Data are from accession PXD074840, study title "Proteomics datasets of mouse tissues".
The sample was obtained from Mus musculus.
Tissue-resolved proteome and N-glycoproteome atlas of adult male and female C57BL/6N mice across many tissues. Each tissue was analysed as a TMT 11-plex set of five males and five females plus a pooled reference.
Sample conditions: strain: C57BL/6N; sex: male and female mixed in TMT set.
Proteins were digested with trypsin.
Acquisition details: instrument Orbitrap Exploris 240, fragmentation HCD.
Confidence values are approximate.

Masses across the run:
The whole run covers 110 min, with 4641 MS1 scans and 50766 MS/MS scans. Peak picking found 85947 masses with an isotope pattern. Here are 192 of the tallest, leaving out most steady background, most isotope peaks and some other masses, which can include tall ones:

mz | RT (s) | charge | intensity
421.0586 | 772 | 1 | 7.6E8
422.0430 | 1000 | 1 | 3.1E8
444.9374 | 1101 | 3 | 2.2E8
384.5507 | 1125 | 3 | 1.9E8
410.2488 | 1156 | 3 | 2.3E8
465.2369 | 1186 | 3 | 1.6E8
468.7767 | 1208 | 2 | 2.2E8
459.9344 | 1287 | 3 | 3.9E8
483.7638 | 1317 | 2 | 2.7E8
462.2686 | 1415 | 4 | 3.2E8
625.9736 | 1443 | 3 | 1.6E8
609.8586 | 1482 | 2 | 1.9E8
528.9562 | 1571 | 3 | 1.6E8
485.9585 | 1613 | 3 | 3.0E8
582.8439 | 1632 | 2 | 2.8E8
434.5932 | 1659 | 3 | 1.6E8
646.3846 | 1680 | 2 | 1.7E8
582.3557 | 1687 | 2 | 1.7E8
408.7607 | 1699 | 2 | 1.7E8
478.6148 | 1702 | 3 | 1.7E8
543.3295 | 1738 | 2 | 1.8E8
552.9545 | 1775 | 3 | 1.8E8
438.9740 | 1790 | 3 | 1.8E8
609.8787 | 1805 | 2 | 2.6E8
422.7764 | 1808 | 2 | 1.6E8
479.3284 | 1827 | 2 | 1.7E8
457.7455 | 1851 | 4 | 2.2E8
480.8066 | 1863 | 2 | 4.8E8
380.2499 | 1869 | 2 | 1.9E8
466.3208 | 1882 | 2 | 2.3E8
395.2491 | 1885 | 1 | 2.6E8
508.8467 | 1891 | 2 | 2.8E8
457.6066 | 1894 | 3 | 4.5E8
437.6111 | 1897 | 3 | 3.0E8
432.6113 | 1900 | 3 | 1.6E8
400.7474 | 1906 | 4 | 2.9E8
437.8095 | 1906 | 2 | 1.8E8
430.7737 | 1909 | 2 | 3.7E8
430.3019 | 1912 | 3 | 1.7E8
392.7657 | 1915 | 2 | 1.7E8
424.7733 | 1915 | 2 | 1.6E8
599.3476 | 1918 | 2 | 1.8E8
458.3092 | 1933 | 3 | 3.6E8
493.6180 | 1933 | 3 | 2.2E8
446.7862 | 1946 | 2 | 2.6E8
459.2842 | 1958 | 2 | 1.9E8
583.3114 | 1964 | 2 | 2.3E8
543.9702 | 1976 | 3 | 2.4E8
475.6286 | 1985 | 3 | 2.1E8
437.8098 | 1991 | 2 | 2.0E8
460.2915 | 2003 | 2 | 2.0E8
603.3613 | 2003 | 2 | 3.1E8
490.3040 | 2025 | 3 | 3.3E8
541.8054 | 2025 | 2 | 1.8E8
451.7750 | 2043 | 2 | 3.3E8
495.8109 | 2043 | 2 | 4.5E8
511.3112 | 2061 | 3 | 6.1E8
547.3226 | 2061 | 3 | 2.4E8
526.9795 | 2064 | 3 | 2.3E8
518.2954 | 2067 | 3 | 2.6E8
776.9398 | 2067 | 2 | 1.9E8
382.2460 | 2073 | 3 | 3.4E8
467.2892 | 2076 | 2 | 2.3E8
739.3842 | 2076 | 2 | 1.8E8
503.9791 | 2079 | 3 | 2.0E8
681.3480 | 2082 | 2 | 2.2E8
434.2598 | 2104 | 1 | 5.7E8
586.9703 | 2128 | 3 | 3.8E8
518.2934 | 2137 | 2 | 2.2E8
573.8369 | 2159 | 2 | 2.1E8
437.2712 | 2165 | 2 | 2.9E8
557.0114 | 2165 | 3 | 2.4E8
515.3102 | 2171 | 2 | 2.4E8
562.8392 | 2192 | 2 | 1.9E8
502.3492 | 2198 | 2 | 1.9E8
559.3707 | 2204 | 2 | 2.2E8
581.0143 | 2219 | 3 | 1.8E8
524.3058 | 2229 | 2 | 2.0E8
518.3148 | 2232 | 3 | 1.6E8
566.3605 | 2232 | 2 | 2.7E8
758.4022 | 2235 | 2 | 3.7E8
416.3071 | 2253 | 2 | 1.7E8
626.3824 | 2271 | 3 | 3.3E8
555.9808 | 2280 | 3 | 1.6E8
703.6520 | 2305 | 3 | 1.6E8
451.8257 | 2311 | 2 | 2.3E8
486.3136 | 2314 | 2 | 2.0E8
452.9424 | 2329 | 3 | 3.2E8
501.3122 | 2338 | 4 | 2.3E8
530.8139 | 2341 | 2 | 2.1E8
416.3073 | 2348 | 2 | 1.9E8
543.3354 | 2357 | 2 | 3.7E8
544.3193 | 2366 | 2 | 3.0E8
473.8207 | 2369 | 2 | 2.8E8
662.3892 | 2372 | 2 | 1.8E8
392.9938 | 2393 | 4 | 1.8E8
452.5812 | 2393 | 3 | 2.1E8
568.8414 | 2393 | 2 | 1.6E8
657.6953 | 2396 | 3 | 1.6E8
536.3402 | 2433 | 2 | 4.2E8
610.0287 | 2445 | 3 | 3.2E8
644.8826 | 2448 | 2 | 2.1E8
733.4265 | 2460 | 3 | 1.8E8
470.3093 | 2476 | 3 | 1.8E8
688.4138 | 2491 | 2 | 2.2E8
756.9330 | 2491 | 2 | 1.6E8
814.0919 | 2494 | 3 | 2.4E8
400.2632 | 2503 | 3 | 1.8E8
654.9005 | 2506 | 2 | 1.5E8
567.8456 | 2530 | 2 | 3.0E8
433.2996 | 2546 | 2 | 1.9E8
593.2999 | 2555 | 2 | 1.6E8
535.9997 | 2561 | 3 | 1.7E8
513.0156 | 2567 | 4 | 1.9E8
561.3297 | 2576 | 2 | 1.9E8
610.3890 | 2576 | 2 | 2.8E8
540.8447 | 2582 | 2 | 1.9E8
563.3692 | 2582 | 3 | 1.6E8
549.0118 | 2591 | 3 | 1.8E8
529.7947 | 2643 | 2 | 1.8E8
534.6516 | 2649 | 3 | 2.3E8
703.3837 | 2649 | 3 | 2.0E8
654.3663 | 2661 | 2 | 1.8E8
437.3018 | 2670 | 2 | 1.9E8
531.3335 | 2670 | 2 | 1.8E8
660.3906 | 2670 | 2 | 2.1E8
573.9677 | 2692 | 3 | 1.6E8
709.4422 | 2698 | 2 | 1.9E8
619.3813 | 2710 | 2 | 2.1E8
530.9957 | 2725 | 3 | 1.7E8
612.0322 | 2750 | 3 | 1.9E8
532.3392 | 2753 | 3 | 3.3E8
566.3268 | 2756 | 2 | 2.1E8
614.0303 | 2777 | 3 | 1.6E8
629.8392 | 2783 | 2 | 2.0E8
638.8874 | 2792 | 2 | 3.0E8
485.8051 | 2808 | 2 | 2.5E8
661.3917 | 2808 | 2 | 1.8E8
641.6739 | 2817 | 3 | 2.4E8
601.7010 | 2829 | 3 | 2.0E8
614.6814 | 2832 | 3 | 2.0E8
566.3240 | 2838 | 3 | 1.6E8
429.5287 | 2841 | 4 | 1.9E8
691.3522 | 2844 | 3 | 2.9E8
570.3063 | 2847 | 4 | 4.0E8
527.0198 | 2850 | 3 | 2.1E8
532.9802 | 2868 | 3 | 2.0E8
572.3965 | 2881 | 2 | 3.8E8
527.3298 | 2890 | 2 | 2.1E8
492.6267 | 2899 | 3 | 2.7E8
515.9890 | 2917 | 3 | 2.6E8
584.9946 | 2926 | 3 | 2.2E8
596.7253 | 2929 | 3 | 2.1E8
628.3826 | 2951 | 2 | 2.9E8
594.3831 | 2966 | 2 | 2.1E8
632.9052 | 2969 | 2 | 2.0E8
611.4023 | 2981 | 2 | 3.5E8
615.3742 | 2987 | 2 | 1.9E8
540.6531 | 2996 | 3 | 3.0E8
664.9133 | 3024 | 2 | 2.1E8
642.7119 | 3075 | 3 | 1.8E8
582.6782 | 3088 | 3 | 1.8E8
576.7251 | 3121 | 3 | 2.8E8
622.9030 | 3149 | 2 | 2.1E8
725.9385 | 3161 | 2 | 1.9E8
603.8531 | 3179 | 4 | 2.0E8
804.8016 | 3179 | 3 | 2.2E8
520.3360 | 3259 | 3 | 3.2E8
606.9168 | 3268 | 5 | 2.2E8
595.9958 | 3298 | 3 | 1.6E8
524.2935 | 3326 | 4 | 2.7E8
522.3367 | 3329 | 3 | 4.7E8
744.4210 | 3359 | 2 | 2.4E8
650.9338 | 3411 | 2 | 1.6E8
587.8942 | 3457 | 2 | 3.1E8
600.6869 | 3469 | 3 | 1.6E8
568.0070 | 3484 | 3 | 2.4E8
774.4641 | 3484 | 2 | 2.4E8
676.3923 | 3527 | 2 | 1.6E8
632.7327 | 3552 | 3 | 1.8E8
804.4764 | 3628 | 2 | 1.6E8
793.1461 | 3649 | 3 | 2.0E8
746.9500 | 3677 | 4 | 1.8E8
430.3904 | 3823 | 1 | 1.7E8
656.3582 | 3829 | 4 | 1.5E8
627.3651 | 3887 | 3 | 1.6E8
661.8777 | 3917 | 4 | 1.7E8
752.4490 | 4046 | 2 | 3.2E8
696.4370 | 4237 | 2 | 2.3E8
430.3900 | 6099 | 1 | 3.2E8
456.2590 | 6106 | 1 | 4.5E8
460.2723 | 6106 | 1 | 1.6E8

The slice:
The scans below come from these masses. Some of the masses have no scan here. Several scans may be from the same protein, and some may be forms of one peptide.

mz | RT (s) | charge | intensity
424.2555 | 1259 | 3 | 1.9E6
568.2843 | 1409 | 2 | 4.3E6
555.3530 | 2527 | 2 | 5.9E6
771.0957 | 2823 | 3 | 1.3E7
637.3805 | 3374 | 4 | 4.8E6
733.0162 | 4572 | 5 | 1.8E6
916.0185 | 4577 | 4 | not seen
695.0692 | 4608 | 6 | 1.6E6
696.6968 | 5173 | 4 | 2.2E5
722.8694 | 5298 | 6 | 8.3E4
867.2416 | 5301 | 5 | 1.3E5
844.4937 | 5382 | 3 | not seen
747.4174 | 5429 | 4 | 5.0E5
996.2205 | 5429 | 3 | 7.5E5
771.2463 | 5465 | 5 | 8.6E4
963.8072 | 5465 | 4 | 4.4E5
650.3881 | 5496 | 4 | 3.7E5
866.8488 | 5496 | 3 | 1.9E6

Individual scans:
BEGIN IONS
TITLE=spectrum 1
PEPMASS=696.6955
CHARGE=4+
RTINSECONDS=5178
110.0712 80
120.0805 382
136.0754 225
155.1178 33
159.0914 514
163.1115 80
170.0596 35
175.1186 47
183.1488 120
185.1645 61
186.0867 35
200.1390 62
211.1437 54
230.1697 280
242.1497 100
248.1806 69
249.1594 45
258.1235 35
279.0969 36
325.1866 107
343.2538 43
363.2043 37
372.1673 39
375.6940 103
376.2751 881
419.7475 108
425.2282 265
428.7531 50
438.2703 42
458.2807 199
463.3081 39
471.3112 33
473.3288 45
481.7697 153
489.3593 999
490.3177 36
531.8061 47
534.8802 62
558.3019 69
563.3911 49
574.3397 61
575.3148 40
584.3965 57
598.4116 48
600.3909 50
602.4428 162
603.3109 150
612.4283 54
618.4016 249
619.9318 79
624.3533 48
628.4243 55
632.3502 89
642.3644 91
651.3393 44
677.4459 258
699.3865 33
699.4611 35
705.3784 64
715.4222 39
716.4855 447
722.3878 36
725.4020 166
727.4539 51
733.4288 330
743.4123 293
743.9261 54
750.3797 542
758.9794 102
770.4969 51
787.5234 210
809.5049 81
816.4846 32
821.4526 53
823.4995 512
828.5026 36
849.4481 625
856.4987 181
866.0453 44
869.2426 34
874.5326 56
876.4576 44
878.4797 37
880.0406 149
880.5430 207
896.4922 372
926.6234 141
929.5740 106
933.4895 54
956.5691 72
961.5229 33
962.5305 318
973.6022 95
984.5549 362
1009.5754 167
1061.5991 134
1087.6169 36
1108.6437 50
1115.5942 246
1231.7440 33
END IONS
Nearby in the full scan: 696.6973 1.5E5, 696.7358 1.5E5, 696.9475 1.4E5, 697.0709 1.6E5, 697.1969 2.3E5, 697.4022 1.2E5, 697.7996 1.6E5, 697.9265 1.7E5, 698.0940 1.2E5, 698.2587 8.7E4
Ranked matches: {"[+229.1629]-IALALK[+229.1629]GIDYEIVPINLIK[+229.1629]": "firm, 99%"}
Protein: Maleylacetoacetate isomerase (Gstz1, Q9WVL0)
Peak identities: y1 376.2751; y2 489.3593; y3 602.4428; y4 716.4855; y6 926.6234; b1 343.2538; b4 598.4116; b6++ 534.8802; b7++ 563.3911; b8++ 619.9318; b9++ 677.4459; b10++ 758.9794; b11++ 823.4995; b12++ 880.0406; b13++ 929.5740; y4-NH3 699.4611; int. PIN 325.1866; int. PINL 438.2703; imm. Y 136.0754; whole tag 230.1697; b12++ isotope 880.5430

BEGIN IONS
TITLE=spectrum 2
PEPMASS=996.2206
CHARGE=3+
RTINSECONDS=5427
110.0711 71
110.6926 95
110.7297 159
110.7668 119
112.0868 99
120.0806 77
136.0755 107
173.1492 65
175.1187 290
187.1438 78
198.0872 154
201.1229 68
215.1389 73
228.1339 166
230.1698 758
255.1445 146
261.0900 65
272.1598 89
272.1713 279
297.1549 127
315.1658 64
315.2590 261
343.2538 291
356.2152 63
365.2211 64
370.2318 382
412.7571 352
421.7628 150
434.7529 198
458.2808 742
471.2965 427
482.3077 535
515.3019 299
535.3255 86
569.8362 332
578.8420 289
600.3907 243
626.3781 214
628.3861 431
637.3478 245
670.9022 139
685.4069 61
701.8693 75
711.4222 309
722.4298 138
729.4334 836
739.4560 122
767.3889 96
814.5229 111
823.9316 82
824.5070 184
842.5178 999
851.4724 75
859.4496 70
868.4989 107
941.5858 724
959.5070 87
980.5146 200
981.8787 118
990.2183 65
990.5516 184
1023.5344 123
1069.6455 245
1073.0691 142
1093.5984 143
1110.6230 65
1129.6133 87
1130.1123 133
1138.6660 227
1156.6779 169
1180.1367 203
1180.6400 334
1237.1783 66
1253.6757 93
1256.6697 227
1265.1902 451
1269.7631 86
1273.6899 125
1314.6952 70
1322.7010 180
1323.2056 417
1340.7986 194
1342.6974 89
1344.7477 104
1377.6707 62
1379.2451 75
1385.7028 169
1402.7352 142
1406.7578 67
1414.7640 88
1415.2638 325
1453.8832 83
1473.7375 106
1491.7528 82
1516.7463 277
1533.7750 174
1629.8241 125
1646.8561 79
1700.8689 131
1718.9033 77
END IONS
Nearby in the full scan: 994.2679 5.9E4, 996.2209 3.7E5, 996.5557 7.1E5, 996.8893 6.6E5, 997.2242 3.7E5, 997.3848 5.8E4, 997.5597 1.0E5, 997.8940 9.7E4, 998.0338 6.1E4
Ranked matches: {"[+229.1629]-IDGITIVQSLAIMEYLEETRPIPR": "firm, 99%"}
Protein: Maleylacetoacetate isomerase (Gstz1, Q9WVL0)
Peak identities: y1 175.1187; y2 272.1713; y4 482.3077; y6 739.4560; y6++ 370.2318; y7 868.4989; y7++ 434.7529; y9 1110.6230; y10 1273.6899; y10++ 637.3478; y11 1402.7352; y11++ 701.8693; y12 1533.7750; y12++ 767.3889; y13 1646.8561; y13++ 823.9316; y14++ 859.4496; y16++ 959.5070; y17++ 1023.5344; y18++ 1073.0691; y19++ 1129.6133; y20++ 1180.1367; y22++ 1265.1902; y23++ 1322.7010; b1 343.2538; b2 458.2808; b3 515.3019; b4 628.3861; b5 729.4334; b6 842.5178; b7 941.5858; b8 1069.6455; b9 1156.6779; b10 1269.7631; b11 1340.7986; b12 1453.8832; b23++ 1406.7578; y2-NH3 255.1445; y6-NH3 722.4298; y7-NH3 851.4724; y8-NH3 980.5146; y9-NH3 1093.5984; y10-NH3 1256.6697; y11-NH3 1385.7028; y12-NH3 1516.7463; y13-NH3 1629.8241; y14-NH3 1700.8689; b5-H2O 711.4222; b6-H2O 824.5070; b9-H2O 1138.6660; a1 315.2590; a4 600.3907; a6 814.5229; p-H2O+++ 990.2183; p-NH3+++ 990.5516; int. IT-CO 187.1438; int. SL 201.1229; int. IT 215.1389; int. VQ 228.1339; int. ME 261.0900; int. GIT 272.1598; int. VQS-H2O 297.1549; int. VQS 315.1658; imm. R-NH3 112.0868; imm. Y 136.0755; whole tag 230.1698; y19++ isotope 1130.1123; y20++ isotope 1180.6400; y23++ isotope 1323.2056

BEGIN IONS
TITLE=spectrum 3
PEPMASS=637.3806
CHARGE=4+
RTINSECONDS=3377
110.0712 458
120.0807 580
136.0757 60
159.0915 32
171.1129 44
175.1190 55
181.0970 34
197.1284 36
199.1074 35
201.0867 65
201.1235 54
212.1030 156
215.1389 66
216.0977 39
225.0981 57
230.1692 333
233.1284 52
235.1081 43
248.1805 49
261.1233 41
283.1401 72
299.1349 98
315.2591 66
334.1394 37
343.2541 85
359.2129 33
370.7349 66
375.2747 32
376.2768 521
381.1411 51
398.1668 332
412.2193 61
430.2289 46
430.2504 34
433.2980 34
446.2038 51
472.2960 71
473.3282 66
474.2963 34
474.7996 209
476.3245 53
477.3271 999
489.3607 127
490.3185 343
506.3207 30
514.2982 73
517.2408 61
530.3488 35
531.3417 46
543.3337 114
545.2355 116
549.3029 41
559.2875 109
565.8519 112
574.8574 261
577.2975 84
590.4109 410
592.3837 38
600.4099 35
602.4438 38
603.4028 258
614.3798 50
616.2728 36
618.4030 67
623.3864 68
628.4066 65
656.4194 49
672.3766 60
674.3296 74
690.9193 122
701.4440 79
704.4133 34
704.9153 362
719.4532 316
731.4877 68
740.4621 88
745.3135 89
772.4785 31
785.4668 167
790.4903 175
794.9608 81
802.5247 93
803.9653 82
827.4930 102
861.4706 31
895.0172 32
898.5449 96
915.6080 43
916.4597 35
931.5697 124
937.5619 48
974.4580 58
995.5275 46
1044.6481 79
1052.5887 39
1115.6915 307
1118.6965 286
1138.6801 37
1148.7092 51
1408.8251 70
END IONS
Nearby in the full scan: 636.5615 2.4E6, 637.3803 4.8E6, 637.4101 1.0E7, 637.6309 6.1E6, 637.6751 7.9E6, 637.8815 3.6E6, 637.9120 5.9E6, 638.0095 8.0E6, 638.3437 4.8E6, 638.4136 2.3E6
Ranked matches: {"[+229.1629]-FK[+229.1629]VDLSPYPTISHINK[+229.1629]": "firm, 99%"}
Protein: Maleylacetoacetate isomerase (Gstz1, Q9WVL0)
Peak identities: y1 376.2768; y2 490.3185; y3 603.4028; y4 740.4621; y4++ 370.7349; y5 827.4930; y8 1138.6801; b4++ 474.7996; b5++ 531.3417; b6 1148.7092; b6++ 574.8574; b7++ 623.3864; b8 1408.8251; b8++ 704.9153; b10++ 803.9653; b4-NH3 931.5697; b5-NH3 1044.6481; b6-H2O++ 565.8519; b7-H2O++ 614.3798; b10-H2O++ 794.9608; b12-H2O++ 895.0172; imm. H 110.0712; imm. F 120.0807; imm. Y 136.0757; whole tag 230.1692
Likely also present: [+229.1629]-EALELLK[+229.1629]/2 at m/z 637.41, with b2 430.2504; y2 489.3607; b3 543.3337; y3 602.4438; b4 672.3766; y4 731.4877; b6 898.5449; y6 915.6080

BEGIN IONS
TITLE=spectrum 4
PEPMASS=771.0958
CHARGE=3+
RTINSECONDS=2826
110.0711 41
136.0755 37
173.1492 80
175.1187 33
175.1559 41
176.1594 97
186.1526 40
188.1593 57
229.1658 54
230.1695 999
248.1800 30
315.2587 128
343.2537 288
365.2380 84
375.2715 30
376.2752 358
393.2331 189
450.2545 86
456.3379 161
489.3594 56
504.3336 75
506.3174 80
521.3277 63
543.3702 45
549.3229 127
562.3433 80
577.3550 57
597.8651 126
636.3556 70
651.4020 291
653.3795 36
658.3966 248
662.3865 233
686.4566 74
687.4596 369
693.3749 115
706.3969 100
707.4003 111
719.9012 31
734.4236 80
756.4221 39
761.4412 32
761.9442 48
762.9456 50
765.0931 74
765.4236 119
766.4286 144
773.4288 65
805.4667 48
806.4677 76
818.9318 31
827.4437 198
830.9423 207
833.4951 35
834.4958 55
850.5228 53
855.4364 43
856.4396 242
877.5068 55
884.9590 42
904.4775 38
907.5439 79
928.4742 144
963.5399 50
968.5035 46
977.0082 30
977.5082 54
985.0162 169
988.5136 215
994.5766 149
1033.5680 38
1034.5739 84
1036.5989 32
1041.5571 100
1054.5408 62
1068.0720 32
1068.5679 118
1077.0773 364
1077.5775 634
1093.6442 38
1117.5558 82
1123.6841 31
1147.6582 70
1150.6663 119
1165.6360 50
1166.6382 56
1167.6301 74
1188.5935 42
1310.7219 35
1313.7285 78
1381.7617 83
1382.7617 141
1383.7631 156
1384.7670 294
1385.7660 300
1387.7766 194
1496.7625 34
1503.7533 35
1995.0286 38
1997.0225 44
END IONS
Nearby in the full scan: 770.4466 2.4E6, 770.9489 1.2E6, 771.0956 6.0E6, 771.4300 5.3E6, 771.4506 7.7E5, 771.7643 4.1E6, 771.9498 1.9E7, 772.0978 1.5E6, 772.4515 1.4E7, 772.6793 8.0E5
Ranked matches: {"[+229.1629]-LLSDNTDEAK[+229.1629]DFQK[+229.1629]": "firm, 99%"}
Protein: Tetraspanin-8 (Tspan8, Q8R3G9)
Peak identities: y1 376.2752; y2 504.3336; y3 651.4020; y4 766.4286; y5 1123.6841; y5++ 562.3433; y6++ 597.8651; y7++ 662.3865; y8++ 719.9012; y10++ 827.4437; y11++ 884.9590; y12++ 928.4742; y13++ 985.0162; b1 343.2537; b2 456.3379; b3 543.3702; b4 658.3966; b7 988.5136; b8 1117.5558; b9 1188.5935; b10++ 773.4288; b11++ 830.9423; b12++ 904.4775; b13++ 968.5035; y7-H2O++ 653.3795; y10-NH3++ 818.9318; a1 315.2587; p-H2O+++ 765.0931; p-NH3+++ 765.4236; whole tag 230.1695
Likely also present: [+229.1629]-YGVSGYPTLK[+229.1629]/2 at m/z 771.95, with b2 450.2545; y2 489.3594; b3 549.3229; b4 636.3556; y4 687.4596; b5 693.3749; y5 850.5228; b6 856.4396; y6 907.5439; y7 994.5766; b8 1054.5408; y8 1093.6442; y9 1150.6663; b9 1167.6301

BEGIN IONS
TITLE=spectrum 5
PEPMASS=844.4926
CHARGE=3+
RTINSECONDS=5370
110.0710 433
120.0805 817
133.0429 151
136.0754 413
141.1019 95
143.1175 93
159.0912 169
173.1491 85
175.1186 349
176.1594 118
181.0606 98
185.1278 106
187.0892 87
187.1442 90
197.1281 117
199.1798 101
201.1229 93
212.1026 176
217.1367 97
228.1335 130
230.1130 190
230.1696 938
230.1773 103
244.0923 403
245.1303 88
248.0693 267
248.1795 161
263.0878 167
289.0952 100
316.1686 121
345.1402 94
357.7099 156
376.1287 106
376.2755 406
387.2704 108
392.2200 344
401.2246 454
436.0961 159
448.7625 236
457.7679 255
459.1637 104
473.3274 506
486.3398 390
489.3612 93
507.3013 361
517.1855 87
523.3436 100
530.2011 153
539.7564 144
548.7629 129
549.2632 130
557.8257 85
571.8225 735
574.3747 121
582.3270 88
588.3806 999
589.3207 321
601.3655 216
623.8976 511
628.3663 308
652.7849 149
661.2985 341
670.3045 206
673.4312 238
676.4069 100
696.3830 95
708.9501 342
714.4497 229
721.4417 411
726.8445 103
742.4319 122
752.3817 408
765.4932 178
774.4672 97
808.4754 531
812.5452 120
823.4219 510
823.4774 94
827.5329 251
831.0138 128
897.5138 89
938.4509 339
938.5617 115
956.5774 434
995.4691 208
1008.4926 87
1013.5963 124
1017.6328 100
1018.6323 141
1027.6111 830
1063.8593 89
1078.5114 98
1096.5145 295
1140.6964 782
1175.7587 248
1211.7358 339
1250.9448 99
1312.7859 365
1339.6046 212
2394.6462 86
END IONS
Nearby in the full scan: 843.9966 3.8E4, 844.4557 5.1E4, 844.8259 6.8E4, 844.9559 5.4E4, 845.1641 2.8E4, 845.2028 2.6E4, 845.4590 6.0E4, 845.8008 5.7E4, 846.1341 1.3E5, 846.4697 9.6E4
Ranked matches: {"[+229.1629]-FLSHSLVELLNQISPTFK[+229.1629]": "firm, 99%"}
Protein: Clustered mitochondria protein homolog (Cluh, Q5SW19)
Peak identities: y1 376.2755; y2 523.3436; y4 721.4417; y5 808.4754; b4++ 357.7099; b5++ 401.2246; b6++ 457.7679; b7 1013.5963; b7++ 507.3013; b8++ 571.8225; b9++ 628.3663; b5-H2O++ 392.2200; b6-H2O++ 448.7625; imm. H 110.0710; imm. F 120.0805; whole tag 230.1696

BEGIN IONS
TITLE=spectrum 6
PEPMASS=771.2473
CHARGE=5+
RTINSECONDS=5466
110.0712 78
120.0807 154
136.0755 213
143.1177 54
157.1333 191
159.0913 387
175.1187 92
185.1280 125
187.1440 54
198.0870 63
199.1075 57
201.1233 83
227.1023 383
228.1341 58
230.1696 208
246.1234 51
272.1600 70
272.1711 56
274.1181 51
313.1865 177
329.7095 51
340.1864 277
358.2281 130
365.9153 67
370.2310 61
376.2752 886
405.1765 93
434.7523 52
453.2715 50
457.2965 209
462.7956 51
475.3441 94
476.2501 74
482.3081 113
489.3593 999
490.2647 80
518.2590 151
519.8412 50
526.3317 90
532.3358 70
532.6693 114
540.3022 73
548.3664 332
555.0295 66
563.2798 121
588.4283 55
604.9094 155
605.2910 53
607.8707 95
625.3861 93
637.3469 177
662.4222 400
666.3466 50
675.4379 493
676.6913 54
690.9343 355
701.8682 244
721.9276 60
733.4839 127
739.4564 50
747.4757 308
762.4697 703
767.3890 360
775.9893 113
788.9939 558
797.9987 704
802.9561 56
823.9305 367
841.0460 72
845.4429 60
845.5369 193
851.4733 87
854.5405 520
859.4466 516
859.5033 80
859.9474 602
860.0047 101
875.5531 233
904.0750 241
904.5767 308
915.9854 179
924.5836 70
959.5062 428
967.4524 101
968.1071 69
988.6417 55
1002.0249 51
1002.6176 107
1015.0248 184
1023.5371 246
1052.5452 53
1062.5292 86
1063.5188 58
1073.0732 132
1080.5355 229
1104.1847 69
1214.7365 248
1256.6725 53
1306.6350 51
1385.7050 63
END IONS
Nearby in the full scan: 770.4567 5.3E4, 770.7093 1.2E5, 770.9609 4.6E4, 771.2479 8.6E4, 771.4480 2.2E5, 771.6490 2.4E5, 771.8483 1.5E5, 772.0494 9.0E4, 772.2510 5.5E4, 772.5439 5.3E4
Compared with scan 2, the neutral mass is about 865.56 Da heavier. Recurring here: that scan's y10++, y11++, y12++, y13++, y14++, y16++, y17++ and y18++.
Ranked matches: {"[+229.1629]-QVPALK[+229.1629]IDGITIVQSLAIMEYLEETRPIPR": "firm, 99%"}
Protein: Maleylacetoacetate isomerase (Gstz1, Q9WVL0)
Peak identities: y1 175.1187; y2 272.1711; y4 482.3081; y6 739.4564; y6++ 370.2310; y7++ 434.7523; y10++ 637.3469; y11++ 701.8682; y12++ 767.3890; y13++ 823.9305; y14++ 859.4466; y15++ 915.9854; y16++ 959.5062; y17++ 1023.5371; y18++ 1073.0732; b1 358.2281; b2 457.2965; b4 625.3861; b6++ 548.3664; b7++ 604.9094; b8++ 662.4222; b9++ 690.9343; b10++ 747.4757; b11++ 797.9987; b12++ 854.5405; b13++ 904.0750; b14++ 968.1071; y7-NH3 851.4733; y8-H2O++ 490.2647; y10-NH3 1256.6725; y11-NH3 1385.7050; y17-NH3++ 1015.0248; b11-H2O++ 788.9939; b12-H2O++ 845.5369; b15-H2O++ 1002.6176; int. AL-CO 157.1333; int. AL 185.1280; int. SL 201.1233; int. VQ 228.1341; int. GIT 272.1600; imm. Y 136.0755; whole tag 230.1696; y14++ isotope 859.9474; b13++ isotope 904.5767

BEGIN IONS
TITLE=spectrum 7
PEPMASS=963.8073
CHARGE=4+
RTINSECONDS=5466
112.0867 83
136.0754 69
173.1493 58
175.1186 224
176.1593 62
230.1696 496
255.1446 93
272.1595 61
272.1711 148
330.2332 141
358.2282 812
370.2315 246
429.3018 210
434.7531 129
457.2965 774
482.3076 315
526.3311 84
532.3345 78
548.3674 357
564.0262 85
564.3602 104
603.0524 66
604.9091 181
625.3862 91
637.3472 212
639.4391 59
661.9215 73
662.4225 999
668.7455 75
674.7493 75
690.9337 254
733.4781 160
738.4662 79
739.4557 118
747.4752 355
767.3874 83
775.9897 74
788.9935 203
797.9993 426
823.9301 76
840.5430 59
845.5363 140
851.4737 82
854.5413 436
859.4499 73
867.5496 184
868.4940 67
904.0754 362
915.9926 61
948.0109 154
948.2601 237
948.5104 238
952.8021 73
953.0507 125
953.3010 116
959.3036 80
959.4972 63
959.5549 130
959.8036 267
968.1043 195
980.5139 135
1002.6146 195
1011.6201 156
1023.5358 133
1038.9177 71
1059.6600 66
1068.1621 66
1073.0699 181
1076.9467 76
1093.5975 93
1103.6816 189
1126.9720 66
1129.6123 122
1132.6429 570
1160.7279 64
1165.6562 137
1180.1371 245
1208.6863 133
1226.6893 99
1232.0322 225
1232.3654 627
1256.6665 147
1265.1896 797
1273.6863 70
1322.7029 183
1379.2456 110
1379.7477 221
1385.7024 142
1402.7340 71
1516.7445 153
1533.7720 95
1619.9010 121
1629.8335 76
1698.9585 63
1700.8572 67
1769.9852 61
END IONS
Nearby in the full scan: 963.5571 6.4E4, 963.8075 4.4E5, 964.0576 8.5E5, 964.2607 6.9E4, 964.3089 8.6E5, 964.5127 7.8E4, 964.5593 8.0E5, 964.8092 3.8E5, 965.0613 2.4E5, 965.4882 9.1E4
The same neutral mass as scan 6, in a different charge state and at about the same time. The peaks in common include that scan's y7++, y10++, y12++, y13++, y14++, y15++, y17++ and y18++.
Ranked matches: {"[+229.1629]-QVPALK[+229.1629]IDGITIVQSLAIMEYLEETRPIPR": "firm, 99%"}
Protein: Maleylacetoacetate isomerase (Gstz1, Q9WVL0)
Peak identities: y1 175.1186; y2 272.1711; y4 482.3076; y6 739.4557; y6++ 370.2315; y7 868.4940; y7++ 434.7531; y10 1273.6863; y10++ 637.3472; y11 1402.7340; y12 1533.7720; y12++ 767.3874; y13++ 823.9301; y14++ 859.4499; y15++ 915.9926; y17++ 1023.5358; y18++ 1073.0699; y19++ 1129.6123; y20++ 1180.1371; y22++ 1265.1896; y23++ 1322.7029; y24++ 1379.2456; y25+++ 1038.9177; y28+++ 1132.6429; y29+++ 1165.6562; b1 358.2282; b2 457.2965; b4 625.3862; b5 738.4662; b6++ 548.3674; b7++ 604.9091; b8++ 662.4225; b9++ 690.9337; b10++ 747.4752; b11++ 797.9993; b12++ 854.5413; b13++ 904.0754; b14++ 968.1043; b15++ 1011.6201; b16++ 1068.1621; b17++ 1103.6816; y2-NH3 255.1446; y7-NH3 851.4737; y8-NH3 980.5139; y9-NH3 1093.5975; y10-NH3 1256.6665; y11-NH3 1385.7024; y12-NH3 1516.7445; y13-NH3 1629.8335; y14-NH3 1700.8572; b11-H2O++ 788.9935; b12-H2O++ 845.5363; b15-H2O++ 1002.6146; a1 330.2332; a2 429.3018; p-H2O++++ 959.3036; p-NH3++++ 959.5549; int. GIT 272.1595; int. PALK[+229.1629] 639.4391; int. PALK[+229.1629]ID 867.5496; imm. R-NH3 112.0867; imm. Y 136.0754; whole tag 230.1696; p-NH3++++ isotope 959.8036; y24++ isotope 1379.7477

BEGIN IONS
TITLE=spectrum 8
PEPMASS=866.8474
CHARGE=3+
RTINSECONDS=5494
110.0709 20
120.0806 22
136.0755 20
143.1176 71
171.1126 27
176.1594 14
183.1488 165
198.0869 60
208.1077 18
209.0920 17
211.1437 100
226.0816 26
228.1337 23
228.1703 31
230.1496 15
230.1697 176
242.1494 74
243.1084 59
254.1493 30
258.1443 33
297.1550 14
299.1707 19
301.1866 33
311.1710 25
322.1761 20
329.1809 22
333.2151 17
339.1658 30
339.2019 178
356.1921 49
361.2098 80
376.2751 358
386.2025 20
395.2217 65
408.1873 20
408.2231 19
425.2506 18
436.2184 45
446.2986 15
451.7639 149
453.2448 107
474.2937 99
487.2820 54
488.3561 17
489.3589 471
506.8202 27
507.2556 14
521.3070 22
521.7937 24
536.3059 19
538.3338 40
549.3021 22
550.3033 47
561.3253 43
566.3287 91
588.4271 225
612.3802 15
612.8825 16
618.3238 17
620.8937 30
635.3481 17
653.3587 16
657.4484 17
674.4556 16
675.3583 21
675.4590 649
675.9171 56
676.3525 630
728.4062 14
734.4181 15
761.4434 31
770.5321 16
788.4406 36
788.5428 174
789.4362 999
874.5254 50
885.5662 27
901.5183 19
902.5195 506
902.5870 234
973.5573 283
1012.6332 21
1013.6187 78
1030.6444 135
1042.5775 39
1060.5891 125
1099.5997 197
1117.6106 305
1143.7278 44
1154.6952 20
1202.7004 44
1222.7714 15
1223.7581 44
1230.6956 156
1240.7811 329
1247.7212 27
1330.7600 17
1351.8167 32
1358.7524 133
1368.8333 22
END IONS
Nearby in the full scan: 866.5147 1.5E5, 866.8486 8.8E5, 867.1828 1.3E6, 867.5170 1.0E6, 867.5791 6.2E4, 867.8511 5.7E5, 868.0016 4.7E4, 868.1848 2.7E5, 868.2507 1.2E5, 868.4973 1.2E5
Ranked matches: {"[+229.1629]-MISDLIASGIQPLQNLSVLK[+229.1629]": "firm, 99%"}
Protein: Maleylacetoacetate isomerase (Gstz1, Q9WVL0)
Peak identities: y1 376.2751; y2 489.3589; y3 588.4271; y4 675.4590; y5 788.5428; y6 902.5870; y7 1030.6444; y8 1143.7278; y9 1240.7811; y9++ 620.8937; y10 1368.8333; b1 361.2098; b2 474.2937; b3 561.3253; b4 676.3525; b5 789.4362; b6 902.5195; b7 973.5573; b8 1060.5891; b9 1117.6106; b10 1230.6956; b11 1358.7524; y4-H2O 657.4484; y5-H2O 770.5321; y6-NH3 885.5662; y7-H2O 1012.6332; y7-NH3 1013.6187; y7-H2O++ 506.8202; y9-H2O 1222.7714; y9-NH3 1223.7581; y9-NH3++ 612.3802; y10-NH3 1351.8167; y10-H2O++ 675.9171; b8-H2O 1042.5775; b9-H2O 1099.5997; a1 333.2151; a2 446.2986; a5 761.4434; a6 874.5254; a10 1202.7004; a11 1330.7600; int. GI-CO 143.1176; int. GI 171.1126; int. PL-CO 183.1488; int. PL 211.1437; int. NL 228.1337; int. IQ 242.1494; int. QN 243.1084; int. SGI 258.1443; int. GIQ 299.1707; int. IASG 329.1809; int. IQP 339.2019; int. LQN 356.1921; int. SGIQ 386.2025; int. PLQN 453.2448; int. PLQNL 566.3287; int. PLQNLS 653.3587; whole tag 230.1697; y9-NH3++ isotope 612.8825

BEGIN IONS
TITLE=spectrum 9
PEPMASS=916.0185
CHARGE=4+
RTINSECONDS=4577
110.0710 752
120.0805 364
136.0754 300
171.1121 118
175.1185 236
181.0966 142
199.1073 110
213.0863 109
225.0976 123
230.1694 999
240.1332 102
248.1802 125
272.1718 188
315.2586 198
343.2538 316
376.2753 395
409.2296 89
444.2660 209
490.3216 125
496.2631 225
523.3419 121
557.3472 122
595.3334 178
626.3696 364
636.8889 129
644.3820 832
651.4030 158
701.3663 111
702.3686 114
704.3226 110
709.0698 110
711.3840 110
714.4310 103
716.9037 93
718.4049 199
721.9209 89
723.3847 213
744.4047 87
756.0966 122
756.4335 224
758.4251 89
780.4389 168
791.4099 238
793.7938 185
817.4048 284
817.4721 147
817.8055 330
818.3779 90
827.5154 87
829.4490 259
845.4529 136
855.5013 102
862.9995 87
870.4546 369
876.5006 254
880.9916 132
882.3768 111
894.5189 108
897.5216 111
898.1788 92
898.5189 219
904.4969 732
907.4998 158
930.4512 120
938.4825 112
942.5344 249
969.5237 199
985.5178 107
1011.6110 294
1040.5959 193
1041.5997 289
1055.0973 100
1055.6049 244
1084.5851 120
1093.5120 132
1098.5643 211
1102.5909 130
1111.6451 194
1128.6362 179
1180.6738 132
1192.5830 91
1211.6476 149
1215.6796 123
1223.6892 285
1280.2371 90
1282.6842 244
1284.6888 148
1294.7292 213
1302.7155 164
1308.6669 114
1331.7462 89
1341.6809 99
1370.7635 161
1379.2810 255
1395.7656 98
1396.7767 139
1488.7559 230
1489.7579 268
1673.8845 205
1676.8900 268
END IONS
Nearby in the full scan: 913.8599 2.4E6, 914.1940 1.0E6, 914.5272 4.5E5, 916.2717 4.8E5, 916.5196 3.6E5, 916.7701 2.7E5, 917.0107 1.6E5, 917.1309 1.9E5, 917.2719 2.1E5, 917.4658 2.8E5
Ranked matches: {"[+229.1629]-VDLSPYPTISHINK[+229.1629]ELLALEVFQVSHPR": "firm, 99%"}
Protein: Maleylacetoacetate isomerase (Gstz1, Q9WVL0)
Peak identities: y1 175.1185; y2 272.1718; y3 409.2296; y4 496.2631; y5 595.3334; y6 723.3847; y7 870.4546; y8 969.5237; y9 1098.5643; y10 1211.6476; y11 1282.6842; y12 1395.7656; y16++ 1055.0973; y17++ 1111.6451; y19++ 1223.6892; y20++ 1280.2371; y22++ 1379.2810; b2 444.2660; b3 557.3472; b4 644.3820; b6 904.4969; b8 1102.5909; b9 1215.6796; b10 1302.7155; b15+++ 718.4049; b16+++ 756.0966; b17+++ 793.7938; b18+++ 817.4721; b20+++ 898.1788; y22-NH3++ 1370.7635; b4-H2O 626.3696; b8-H2O 1084.5851; b10-H2O 1284.6888; b11-H2O++ 711.3840; a6 876.5006; int. PT-CO 171.1121; int. PT-H2O 181.0966; int. PT 199.1073; int. SH 225.0976; int. INK[+229.1629]E 714.4310; imm. H 110.0710; imm. F 120.0805; imm. Y 136.0754; whole tag 230.1694; b16+++ isotope 756.4335; b18+++ isotope 817.8055; b20+++ isotope 898.5189; y16++ isotope 1055.6049; y12 isotope 1396.7767

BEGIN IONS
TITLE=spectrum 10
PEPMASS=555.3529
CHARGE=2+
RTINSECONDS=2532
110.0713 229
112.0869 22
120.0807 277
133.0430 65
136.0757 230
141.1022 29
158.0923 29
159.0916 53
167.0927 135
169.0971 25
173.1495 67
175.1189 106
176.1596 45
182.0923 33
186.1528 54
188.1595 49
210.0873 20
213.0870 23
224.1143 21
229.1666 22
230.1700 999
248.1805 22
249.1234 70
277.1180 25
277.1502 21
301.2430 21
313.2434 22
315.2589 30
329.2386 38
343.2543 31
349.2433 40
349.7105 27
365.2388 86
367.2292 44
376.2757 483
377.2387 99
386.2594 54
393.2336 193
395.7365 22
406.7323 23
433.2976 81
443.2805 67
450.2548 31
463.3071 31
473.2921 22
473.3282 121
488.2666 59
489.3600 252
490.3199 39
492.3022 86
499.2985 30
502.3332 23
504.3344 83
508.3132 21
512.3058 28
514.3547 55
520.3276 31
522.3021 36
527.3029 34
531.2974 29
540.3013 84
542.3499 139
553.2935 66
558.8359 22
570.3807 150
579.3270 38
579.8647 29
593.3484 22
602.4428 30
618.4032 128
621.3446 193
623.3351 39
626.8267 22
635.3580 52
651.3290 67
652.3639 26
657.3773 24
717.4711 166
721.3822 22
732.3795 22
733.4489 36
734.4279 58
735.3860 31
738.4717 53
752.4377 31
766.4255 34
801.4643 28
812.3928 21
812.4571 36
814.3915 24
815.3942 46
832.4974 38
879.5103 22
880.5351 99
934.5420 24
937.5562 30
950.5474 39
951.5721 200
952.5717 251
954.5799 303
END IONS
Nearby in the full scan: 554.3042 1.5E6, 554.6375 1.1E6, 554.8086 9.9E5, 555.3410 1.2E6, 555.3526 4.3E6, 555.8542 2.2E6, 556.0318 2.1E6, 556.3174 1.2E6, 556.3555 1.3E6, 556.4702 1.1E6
Ranked matches: {"HVRDLLK[+229.1629]": "good, 90%"}
Protein: Clustered mitochondria protein homolog (Cluh, Q5SW19)
Peak identities: y1 376.2757; y2 489.3600; y3 602.4428; y4 717.4711; b3 393.2336; b5 621.3446; b6 734.4279; a3 365.2388; a5 593.3484; imm. H 110.0713; imm. R-NH3 112.0869; whole tag 230.1700

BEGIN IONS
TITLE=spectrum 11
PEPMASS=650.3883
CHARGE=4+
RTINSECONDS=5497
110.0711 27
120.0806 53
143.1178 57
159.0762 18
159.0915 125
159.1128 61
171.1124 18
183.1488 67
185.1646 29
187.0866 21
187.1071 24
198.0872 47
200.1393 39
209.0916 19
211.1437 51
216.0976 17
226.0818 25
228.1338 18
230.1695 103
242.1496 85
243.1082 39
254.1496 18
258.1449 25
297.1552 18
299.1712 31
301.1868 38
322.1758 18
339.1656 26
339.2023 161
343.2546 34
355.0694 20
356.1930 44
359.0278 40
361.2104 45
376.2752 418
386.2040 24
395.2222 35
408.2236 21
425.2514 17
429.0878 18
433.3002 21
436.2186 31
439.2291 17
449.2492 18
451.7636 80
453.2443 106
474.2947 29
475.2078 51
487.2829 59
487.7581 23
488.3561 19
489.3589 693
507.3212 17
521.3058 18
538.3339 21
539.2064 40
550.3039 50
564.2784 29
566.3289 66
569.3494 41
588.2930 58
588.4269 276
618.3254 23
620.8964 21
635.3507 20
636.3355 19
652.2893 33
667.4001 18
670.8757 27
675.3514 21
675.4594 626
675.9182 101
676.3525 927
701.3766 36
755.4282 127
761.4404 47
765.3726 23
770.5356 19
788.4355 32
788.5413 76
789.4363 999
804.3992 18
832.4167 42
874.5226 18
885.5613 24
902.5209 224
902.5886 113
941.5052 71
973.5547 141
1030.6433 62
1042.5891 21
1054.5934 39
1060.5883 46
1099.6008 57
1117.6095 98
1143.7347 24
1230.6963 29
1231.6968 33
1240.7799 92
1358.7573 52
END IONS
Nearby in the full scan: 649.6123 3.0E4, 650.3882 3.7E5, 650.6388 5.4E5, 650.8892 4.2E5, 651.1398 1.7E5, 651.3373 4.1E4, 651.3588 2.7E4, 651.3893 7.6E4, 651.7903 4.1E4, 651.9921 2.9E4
The same neutral mass as scan 8, in a different charge state and at about the same time. Shared peaks include that scan's y3, y4, y5, y6, y7, y8, y9 and y9++.
Ranked matches: {"[+229.1629]-MISDLIASGIQPLQNLSVLK[+229.1629]": "firm, 99%"}
Protein: Maleylacetoacetate isomerase (Gstz1, Q9WVL0)
Peak identities: y1 376.2752; y2 489.3589; y3 588.4269; y4 675.4594; y5 788.5413; y6 902.5886; y7 1030.6433; y8 1143.7347; y9 1240.7799; y9++ 620.8964; b1 361.2104; b2 474.2947; b4 676.3525; b5 789.4363; b6 902.5209; b7 973.5547; b8 1060.5883; b9 1117.6095; b10 1230.6963; b11 1358.7573; y5-H2O 770.5356; y6-NH3 885.5613; y10-H2O++ 675.9182; b9-H2O 1099.6008; a5 761.4404; a6 874.5226; int. GI-CO 143.1178; int. AS 159.0762; int. SV-CO 159.1128; int. GI 171.1124; int. PL-CO 183.1488; int. SV 187.1071; int. ASG-H2O 198.0872; int. NL-CO 200.1393; int. PL 211.1437; int. ASG 216.0976; int. NL 228.1338; int. IQ 242.1496; int. QN 243.1082; int. SGI 258.1449; int. GIQ 299.1712; int. IQP 339.2023; int. LQN 356.1930; int. SGIQ 386.2040; int. PLQN 453.2443; int. PLQNL 566.3289; whole tag 230.1695; b10 isotope 1231.6968
Likely also present: [+229.1629]-IPEWWLMILGC[+57.0215]M[+15.9949]R/3 at m/z 650.67, with y4 539.2064; b3 569.3494; y5 652.2893; b4 755.4282; y6 765.3726; b5 941.5052; b6 1054.5934

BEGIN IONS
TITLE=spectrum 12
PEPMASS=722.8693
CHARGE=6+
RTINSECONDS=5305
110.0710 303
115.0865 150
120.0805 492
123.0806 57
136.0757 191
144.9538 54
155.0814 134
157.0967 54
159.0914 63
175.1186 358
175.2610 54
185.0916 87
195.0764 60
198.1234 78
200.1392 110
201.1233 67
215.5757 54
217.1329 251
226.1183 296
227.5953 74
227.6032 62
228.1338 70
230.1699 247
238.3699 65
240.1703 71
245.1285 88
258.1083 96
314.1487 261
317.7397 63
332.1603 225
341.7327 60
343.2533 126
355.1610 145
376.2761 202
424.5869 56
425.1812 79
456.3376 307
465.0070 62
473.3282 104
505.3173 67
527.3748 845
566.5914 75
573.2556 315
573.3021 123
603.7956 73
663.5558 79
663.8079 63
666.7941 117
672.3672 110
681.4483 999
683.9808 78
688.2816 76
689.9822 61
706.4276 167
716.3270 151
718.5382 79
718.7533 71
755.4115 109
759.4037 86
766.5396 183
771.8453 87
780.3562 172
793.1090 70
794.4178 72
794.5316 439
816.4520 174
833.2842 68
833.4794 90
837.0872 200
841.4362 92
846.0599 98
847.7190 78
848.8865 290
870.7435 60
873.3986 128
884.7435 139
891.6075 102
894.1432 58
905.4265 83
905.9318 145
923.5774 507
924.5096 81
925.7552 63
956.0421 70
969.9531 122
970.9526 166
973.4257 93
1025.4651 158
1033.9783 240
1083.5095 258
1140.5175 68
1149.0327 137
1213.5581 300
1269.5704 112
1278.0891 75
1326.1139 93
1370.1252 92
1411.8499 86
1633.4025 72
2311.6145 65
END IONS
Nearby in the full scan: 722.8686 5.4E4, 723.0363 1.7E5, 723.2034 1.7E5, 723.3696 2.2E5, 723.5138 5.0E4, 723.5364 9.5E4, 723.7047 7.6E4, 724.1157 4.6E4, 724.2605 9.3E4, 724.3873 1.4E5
Ranked matches: {"[+229.1629]-ILAPGIEPFSLQVSPQEMVQEIHQVLMDREDTC[+57.0215]HR": "firm, 99%"}
Protein: Clustered mitochondria protein homolog (Cluh, Q5SW19)
Peak identities: y1 175.1186; y4 573.2556; y5 688.2816; y7 973.4257; y10++ 666.7941; y11++ 716.3270; y12++ 780.3562; y13++ 848.8865; y14++ 905.4265; y15++ 969.9531; y16++ 1033.9783; y17++ 1083.5095; y18++ 1149.0327; y19++ 1213.5581; y21++ 1326.1139; b1 343.2533; b2 456.3376; b3 527.3748; b5 681.4483; b6 794.5316; b7 923.5774; y12-NH3++ 771.8453; y16-NH3++ 1025.4651; y18-NH3++ 1140.5175; a6 766.5396; int. PG 155.0814; int. SP-CO 157.0967; int. SP 185.0916; int. PQ-CO 198.1234; int. QV-CO 200.1392; int. SL 201.1233; int. PF-CO 217.1329; int. PQ 226.1183; int. QV 228.1338; int. PF 245.1285; int. QE 258.1083; int. PFS-H2O 314.1487; int. PFS 332.1603; int. PQE 355.1610; int. PFSLQ 573.3021; int. PFSLQV 672.3672; imm. H 110.0710; imm. F 120.0805; whole tag 230.1699; y14++ isotope 905.9318

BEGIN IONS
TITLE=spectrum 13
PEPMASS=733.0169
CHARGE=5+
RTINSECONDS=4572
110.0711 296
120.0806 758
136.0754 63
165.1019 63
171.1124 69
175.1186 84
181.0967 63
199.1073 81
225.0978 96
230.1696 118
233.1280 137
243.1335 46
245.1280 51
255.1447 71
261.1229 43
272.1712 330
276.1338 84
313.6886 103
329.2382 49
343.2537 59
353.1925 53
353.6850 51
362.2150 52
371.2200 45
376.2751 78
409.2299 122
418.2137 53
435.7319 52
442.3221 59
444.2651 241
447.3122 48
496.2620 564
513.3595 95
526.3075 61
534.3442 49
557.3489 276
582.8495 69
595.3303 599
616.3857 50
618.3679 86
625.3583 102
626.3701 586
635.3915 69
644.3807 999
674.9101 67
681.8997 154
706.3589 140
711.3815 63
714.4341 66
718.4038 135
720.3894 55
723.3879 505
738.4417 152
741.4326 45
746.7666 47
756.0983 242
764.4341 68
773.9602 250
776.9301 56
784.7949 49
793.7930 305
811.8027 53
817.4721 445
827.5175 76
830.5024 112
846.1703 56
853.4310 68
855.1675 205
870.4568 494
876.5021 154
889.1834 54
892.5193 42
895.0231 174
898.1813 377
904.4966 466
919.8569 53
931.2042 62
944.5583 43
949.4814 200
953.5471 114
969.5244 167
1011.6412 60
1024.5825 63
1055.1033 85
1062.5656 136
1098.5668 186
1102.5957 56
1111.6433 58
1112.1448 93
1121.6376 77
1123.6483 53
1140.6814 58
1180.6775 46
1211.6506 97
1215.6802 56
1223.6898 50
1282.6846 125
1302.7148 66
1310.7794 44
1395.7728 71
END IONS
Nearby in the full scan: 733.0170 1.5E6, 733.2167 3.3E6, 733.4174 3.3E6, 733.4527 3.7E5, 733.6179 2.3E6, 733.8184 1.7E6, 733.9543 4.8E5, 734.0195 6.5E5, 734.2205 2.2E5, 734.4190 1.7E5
Same neutral mass as scan 9, at another charge and at about the same time. The peaks in common include that scan's y8, y9, y10, y11, y12, y16++, y17++ and y19++.
Ranked matches: {"[+229.1629]-VDLSPYPTISHINK[+229.1629]ELLALEVFQVSHPR": "firm, 99%"}
Protein: Maleylacetoacetate isomerase (Gstz1, Q9WVL0)
Peak identities: y1 175.1186; y2 272.1712; y3 409.2299; y4 496.2620; y5 595.3303; y6 723.3879; y7 870.4568; y7++ 435.7319; y8 969.5244; y9 1098.5668; y10 1211.6506; y11 1282.6846; y12 1395.7728; y16++ 1055.1033; y17++ 1111.6433; y19++ 1223.6898; y22+++ 919.8569; b1 329.2382; b2 444.2651; b3 557.3489; b4 644.3807; b5 741.4326; b6 904.4966; b8 1102.5957; b9 1215.6802; b10 1302.7148; b11++ 720.3894; b12++ 776.9301; b15+++ 718.4038; b16+++ 756.0983; b17+++ 793.7930; b18+++ 817.4721; b19+++ 855.1675; b20+++ 898.1813; b21+++ 931.2042; y2-NH3 255.1447; y6-NH3 706.3589; y6-H2O++ 353.1925; y6-NH3++ 353.6850; y7-NH3 853.4310; b4-H2O 626.3701; b11-H2O++ 711.3815; a4 616.3857; a6 876.5021; int. PT-CO 171.1124; int. PT-H2O 181.0967; int. PT 199.1073; int. SH 225.0978; int. PY-CO 233.1280; int. EL 243.1335; int. PY 261.1229; int. FQ 276.1338; int. INK[+229.1629]E 714.4341; imm. H 110.0711; imm. F 120.0806; imm. Y 136.0754; whole tag 230.1696; y17++ isotope 1112.1448

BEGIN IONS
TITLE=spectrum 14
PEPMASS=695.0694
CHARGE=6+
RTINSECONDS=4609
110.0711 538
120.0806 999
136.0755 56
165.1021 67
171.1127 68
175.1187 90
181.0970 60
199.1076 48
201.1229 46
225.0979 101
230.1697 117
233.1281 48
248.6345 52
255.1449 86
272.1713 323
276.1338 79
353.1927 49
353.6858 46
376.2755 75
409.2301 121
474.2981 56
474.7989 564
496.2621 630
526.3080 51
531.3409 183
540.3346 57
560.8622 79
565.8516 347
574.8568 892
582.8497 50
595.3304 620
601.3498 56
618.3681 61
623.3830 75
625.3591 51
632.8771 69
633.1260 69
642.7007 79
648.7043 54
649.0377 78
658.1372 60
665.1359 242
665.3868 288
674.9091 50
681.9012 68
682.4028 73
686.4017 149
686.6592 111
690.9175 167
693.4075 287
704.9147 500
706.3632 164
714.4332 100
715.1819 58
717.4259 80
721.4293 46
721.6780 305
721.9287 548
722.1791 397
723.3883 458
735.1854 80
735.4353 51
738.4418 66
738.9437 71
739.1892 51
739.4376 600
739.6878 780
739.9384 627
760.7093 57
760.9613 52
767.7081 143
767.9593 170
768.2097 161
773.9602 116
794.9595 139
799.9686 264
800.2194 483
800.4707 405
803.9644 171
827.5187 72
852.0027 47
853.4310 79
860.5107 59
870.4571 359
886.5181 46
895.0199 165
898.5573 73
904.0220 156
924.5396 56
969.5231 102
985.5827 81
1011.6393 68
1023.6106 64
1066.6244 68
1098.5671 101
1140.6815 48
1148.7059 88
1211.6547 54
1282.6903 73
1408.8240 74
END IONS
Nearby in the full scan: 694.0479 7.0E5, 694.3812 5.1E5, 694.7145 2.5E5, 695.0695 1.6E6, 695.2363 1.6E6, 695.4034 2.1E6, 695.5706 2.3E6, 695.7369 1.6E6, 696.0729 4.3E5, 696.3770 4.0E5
Compared with scan 13, this peptide measures about 504.32 Da heavier. The peaks in common include scan 13's y4, y5, y6, y7, y8, y9, y10 and y11. Shifted by that mass, divided by the ion's charge: scan 13's b4 to 1148.7059 (b6 here), b6 to 1408.8240 (b8 here), b15+++ to 886.5181 (b17+++ here), b18+++ to 985.5827 (b20+++ here).
Ranked matches: {"[+229.1629]-FK[+229.1629]VDLSPYPTISHINK[+229.1629]ELLALEVFQVSHPR": "firm, 99%"}
Protein: Maleylacetoacetate isomerase (Gstz1, Q9WVL0)
Peak identities: y1 175.1187; y2 272.1713; y3 409.2301; y4 496.2621; y4++ 248.6345; y5 595.3304; y6 723.3883; y7 870.4571; y8 969.5231; y9 1098.5671; y10 1211.6547; y11 1282.6903; b4++ 474.7989; b5++ 531.3409; b6 1148.7059; b6++ 574.8568; b7++ 623.3830; b8 1408.8240; b8++ 704.9147; b10++ 803.9644; b11++ 860.5107; b12++ 904.0220; b13+++ 648.7043; b14+++ 686.4017; b17+++ 886.5181; b20+++ 985.5827; y2-NH3 255.1449; y6-NH3 706.3632; y6-H2O++ 353.1927; y6-NH3++ 353.6858; y7-NH3 853.4310; b6-H2O++ 565.8516; b10-H2O++ 794.9595; b12-H2O++ 895.0199; int. PT-CO 171.1127; int. PT-H2O 181.0970; int. PT 199.1076; int. LS 201.1229; int. SH 225.0979; int. FQ 276.1338; int. NK[+229.1629]E 601.3498; int. INK[+229.1629]E 714.4332; imm. H 110.0711; imm. F 120.0806; imm. Y 136.0755; whole tag 230.1697; b13+++ isotope 649.0377

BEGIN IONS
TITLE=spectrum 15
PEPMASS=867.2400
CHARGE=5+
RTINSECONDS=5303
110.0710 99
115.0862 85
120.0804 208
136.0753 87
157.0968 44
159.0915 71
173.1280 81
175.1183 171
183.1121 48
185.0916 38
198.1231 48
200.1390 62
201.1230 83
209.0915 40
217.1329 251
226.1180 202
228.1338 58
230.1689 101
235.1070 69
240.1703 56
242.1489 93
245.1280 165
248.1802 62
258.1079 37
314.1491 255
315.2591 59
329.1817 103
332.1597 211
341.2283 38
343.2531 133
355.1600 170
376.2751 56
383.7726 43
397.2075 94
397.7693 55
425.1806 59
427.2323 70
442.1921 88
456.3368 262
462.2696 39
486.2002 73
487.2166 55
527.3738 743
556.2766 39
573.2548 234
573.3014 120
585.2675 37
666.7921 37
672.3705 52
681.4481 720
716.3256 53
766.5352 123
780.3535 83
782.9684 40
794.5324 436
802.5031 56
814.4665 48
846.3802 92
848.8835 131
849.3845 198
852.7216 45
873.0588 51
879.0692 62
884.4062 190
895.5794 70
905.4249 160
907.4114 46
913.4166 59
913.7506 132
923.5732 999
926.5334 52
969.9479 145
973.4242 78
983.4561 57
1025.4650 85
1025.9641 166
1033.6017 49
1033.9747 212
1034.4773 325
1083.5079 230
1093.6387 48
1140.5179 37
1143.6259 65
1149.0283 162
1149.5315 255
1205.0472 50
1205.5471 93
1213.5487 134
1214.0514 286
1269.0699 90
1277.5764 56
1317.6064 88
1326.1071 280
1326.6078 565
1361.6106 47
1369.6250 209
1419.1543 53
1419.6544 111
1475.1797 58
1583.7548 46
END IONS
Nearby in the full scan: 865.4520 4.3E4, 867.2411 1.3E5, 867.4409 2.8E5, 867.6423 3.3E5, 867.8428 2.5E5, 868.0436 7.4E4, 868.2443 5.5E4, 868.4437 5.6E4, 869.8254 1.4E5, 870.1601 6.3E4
The same neutral mass as scan 12, in a different charge state and at about the same time. Recurring here: scan 12's y13++, y14++, y15++, y16++, y17++, y18++, y19++ and y21++.
Ranked matches: {"[+229.1629]-ILAPGIEPFSLQVSPQEMVQEIHQVLMDREDTC[+57.0215]HR": "firm, 99%"}
Protein: Clustered mitochondria protein homolog (Cluh, Q5SW19)
Peak identities: y1 175.1183; y4 573.2548; y7 973.4242; y7++ 487.2166; y10++ 666.7921; y11++ 716.3256; y12++ 780.3535; y13++ 848.8835; y14++ 905.4249; y15++ 969.9479; y16++ 1033.9747; y17++ 1083.5079; y18++ 1149.0283; y19++ 1213.5487; y20++ 1277.5764; y21++ 1326.1071; y21+++ 884.4062; y22++ 1369.6250; y22+++ 913.4166; y23++ 1419.1543; b1 343.2531; b2 456.3368; b3 527.3738; b5 681.4481; b6 794.5324; b7 923.5732; y16-NH3++ 1025.4650; y18-NH3++ 1140.5179; y19-NH3++ 1205.0472; y20-NH3++ 1269.0699; a1 315.2591; a6 766.5352; a7 895.5794; int. SP-CO 157.0968; int. SL-CO 173.1280; int. SL-H2O 183.1121; int. SP 185.0916; int. PQ-CO 198.1231; int. QV-CO 200.1390; int. SL 201.1230; int. PF-CO 217.1329; int. PQ 226.1180; int. QV 228.1338; int. FS 235.1070; int. LQ 242.1489; int. PF 245.1280; int. QE 258.1079; int. PFS-H2O 314.1491; int. SLQ 329.1817; int. PFS 332.1597; int. PQE 355.1600; int. PGIE 397.2075; int. SPQE 442.1921; int. PQEM 486.2002; int. PFSLQ 573.3014; int. PQEMV 585.2675; int. PFSLQV 672.3705; imm. H 110.0710; imm. F 120.0804; whole tag 230.1689; y13++ isotope 849.3845; y22+++ isotope 913.7506; y16-NH3++ isotope 1025.9641; y16++ isotope 1034.4773; y18++ isotope 1149.5315; y19-NH3++ isotope 1205.5471; y19++ isotope 1214.0514; y21++ isotope 1326.6078; y23++ isotope 1419.6544

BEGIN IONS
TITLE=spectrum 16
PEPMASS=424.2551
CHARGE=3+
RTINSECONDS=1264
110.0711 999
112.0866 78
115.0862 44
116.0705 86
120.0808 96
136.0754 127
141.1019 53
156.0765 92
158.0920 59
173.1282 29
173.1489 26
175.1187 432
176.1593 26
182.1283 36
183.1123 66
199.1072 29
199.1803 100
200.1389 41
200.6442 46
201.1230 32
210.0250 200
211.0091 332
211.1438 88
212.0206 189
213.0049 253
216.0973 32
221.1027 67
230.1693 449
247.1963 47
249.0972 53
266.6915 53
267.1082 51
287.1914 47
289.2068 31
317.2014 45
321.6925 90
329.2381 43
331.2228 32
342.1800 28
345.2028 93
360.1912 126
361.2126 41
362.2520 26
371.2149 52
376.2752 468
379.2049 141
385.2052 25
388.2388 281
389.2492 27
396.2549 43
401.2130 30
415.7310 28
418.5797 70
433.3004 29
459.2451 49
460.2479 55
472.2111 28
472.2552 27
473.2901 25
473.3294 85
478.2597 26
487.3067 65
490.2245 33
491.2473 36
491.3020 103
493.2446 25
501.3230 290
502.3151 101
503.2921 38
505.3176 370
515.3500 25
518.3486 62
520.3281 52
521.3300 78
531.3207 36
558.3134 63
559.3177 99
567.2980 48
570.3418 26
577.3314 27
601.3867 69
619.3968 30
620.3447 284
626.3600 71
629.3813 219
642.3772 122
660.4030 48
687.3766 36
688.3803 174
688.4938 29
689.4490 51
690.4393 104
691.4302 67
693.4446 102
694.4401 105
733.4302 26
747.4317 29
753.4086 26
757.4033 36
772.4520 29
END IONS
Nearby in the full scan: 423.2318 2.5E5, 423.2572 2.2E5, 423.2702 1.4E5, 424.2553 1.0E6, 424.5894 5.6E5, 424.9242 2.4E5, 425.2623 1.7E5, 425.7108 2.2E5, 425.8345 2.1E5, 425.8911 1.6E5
Ranked matches: {"[+229.1629]-SALQHEK[+229.1629]": "firm, 99%"}
Protein: Clustered mitochondria protein homolog (Cluh, Q5SW19)
Peak identities: y1 376.2752; y2 505.3176; y3 642.3772; y3++ 321.6925; b1 317.2014; b2 388.2388; b3 501.3230; b4 629.3813; y2-H2O 487.3067; y4-NH3 753.4086; a1 289.2068; a3 473.3294; a4 601.3867; p-NH3+++ 418.5797; imm. H 110.0711; whole tag 230.1693

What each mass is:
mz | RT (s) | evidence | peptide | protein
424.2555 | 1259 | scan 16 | [+229.1629]-SALQHEK[+229.1629] | Cluh
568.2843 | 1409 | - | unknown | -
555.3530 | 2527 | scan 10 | HVRDLLK[+229.1629] | Cluh
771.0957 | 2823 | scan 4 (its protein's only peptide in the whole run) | [+229.1629]-LLSDNTDEAK[+229.1629]DFQK[+229.1629] | Tspan8 (rests on one peptide)
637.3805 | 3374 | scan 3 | [+229.1629]-FK[+229.1629]VDLSPYPTISHINK[+229.1629] | Gstz1
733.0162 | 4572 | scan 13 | [+229.1629]-VDLSPYPTISHINK[+229.1629]ELLALEVFQVSHPR | Gstz1
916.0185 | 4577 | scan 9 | [+229.1629]-VDLSPYPTISHINK[+229.1629]ELLALEVFQVSHPR | Gstz1
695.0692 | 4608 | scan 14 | [+229.1629]-FK[+229.1629]VDLSPYPTISHINK[+229.1629]ELLALEVFQVSHPR | Gstz1
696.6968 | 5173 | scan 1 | [+229.1629]-IALALK[+229.1629]GIDYEIVPINLIK[+229.1629] | Gstz1
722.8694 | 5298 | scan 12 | [+229.1629]-ILAPGIEPFSLQVSPQEMVQEIHQVLMDREDTC[+57.0215]HR | Cluh
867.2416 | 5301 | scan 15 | [+229.1629]-ILAPGIEPFSLQVSPQEMVQEIHQVLMDREDTC[+57.0215]HR | Cluh
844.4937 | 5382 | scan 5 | [+229.1629]-FLSHSLVELLNQISPTFK[+229.1629] | Cluh
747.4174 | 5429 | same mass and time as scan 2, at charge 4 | [+229.1629]-IDGITIVQSLAIMEYLEETRPIPR | Gstz1
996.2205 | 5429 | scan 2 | [+229.1629]-IDGITIVQSLAIMEYLEETRPIPR | Gstz1
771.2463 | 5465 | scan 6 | [+229.1629]-QVPALK[+229.1629]IDGITIVQSLAIMEYLEETRPIPR | Gstz1
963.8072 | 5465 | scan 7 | [+229.1629]-QVPALK[+229.1629]IDGITIVQSLAIMEYLEETRPIPR | Gstz1
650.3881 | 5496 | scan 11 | [+229.1629]-MISDLIASGIQPLQNLSVLK[+229.1629] | Gstz1
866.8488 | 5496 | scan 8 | [+229.1629]-MISDLIASGIQPLQNLSVLK[+229.1629] | Gstz1

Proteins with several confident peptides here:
- Scans 1, 2, 3, 6, 7, 8, 9, 11, 13 and 14: 7 peptides of Maleylacetoacetate isomerase (Gstz1, Q9WVL0). These scans cover residues 22-40, 58-87, 101-120 and 176-205 of its 216 residues.
- Scans 5, 10, 12, 15 and 16: 4 peptides of Clustered mitochondria protein homolog (Cluh, Q5SW19). These scans cover residues 52-86, 134-140, 277-294 and 1166-1172 of its 1315 residues.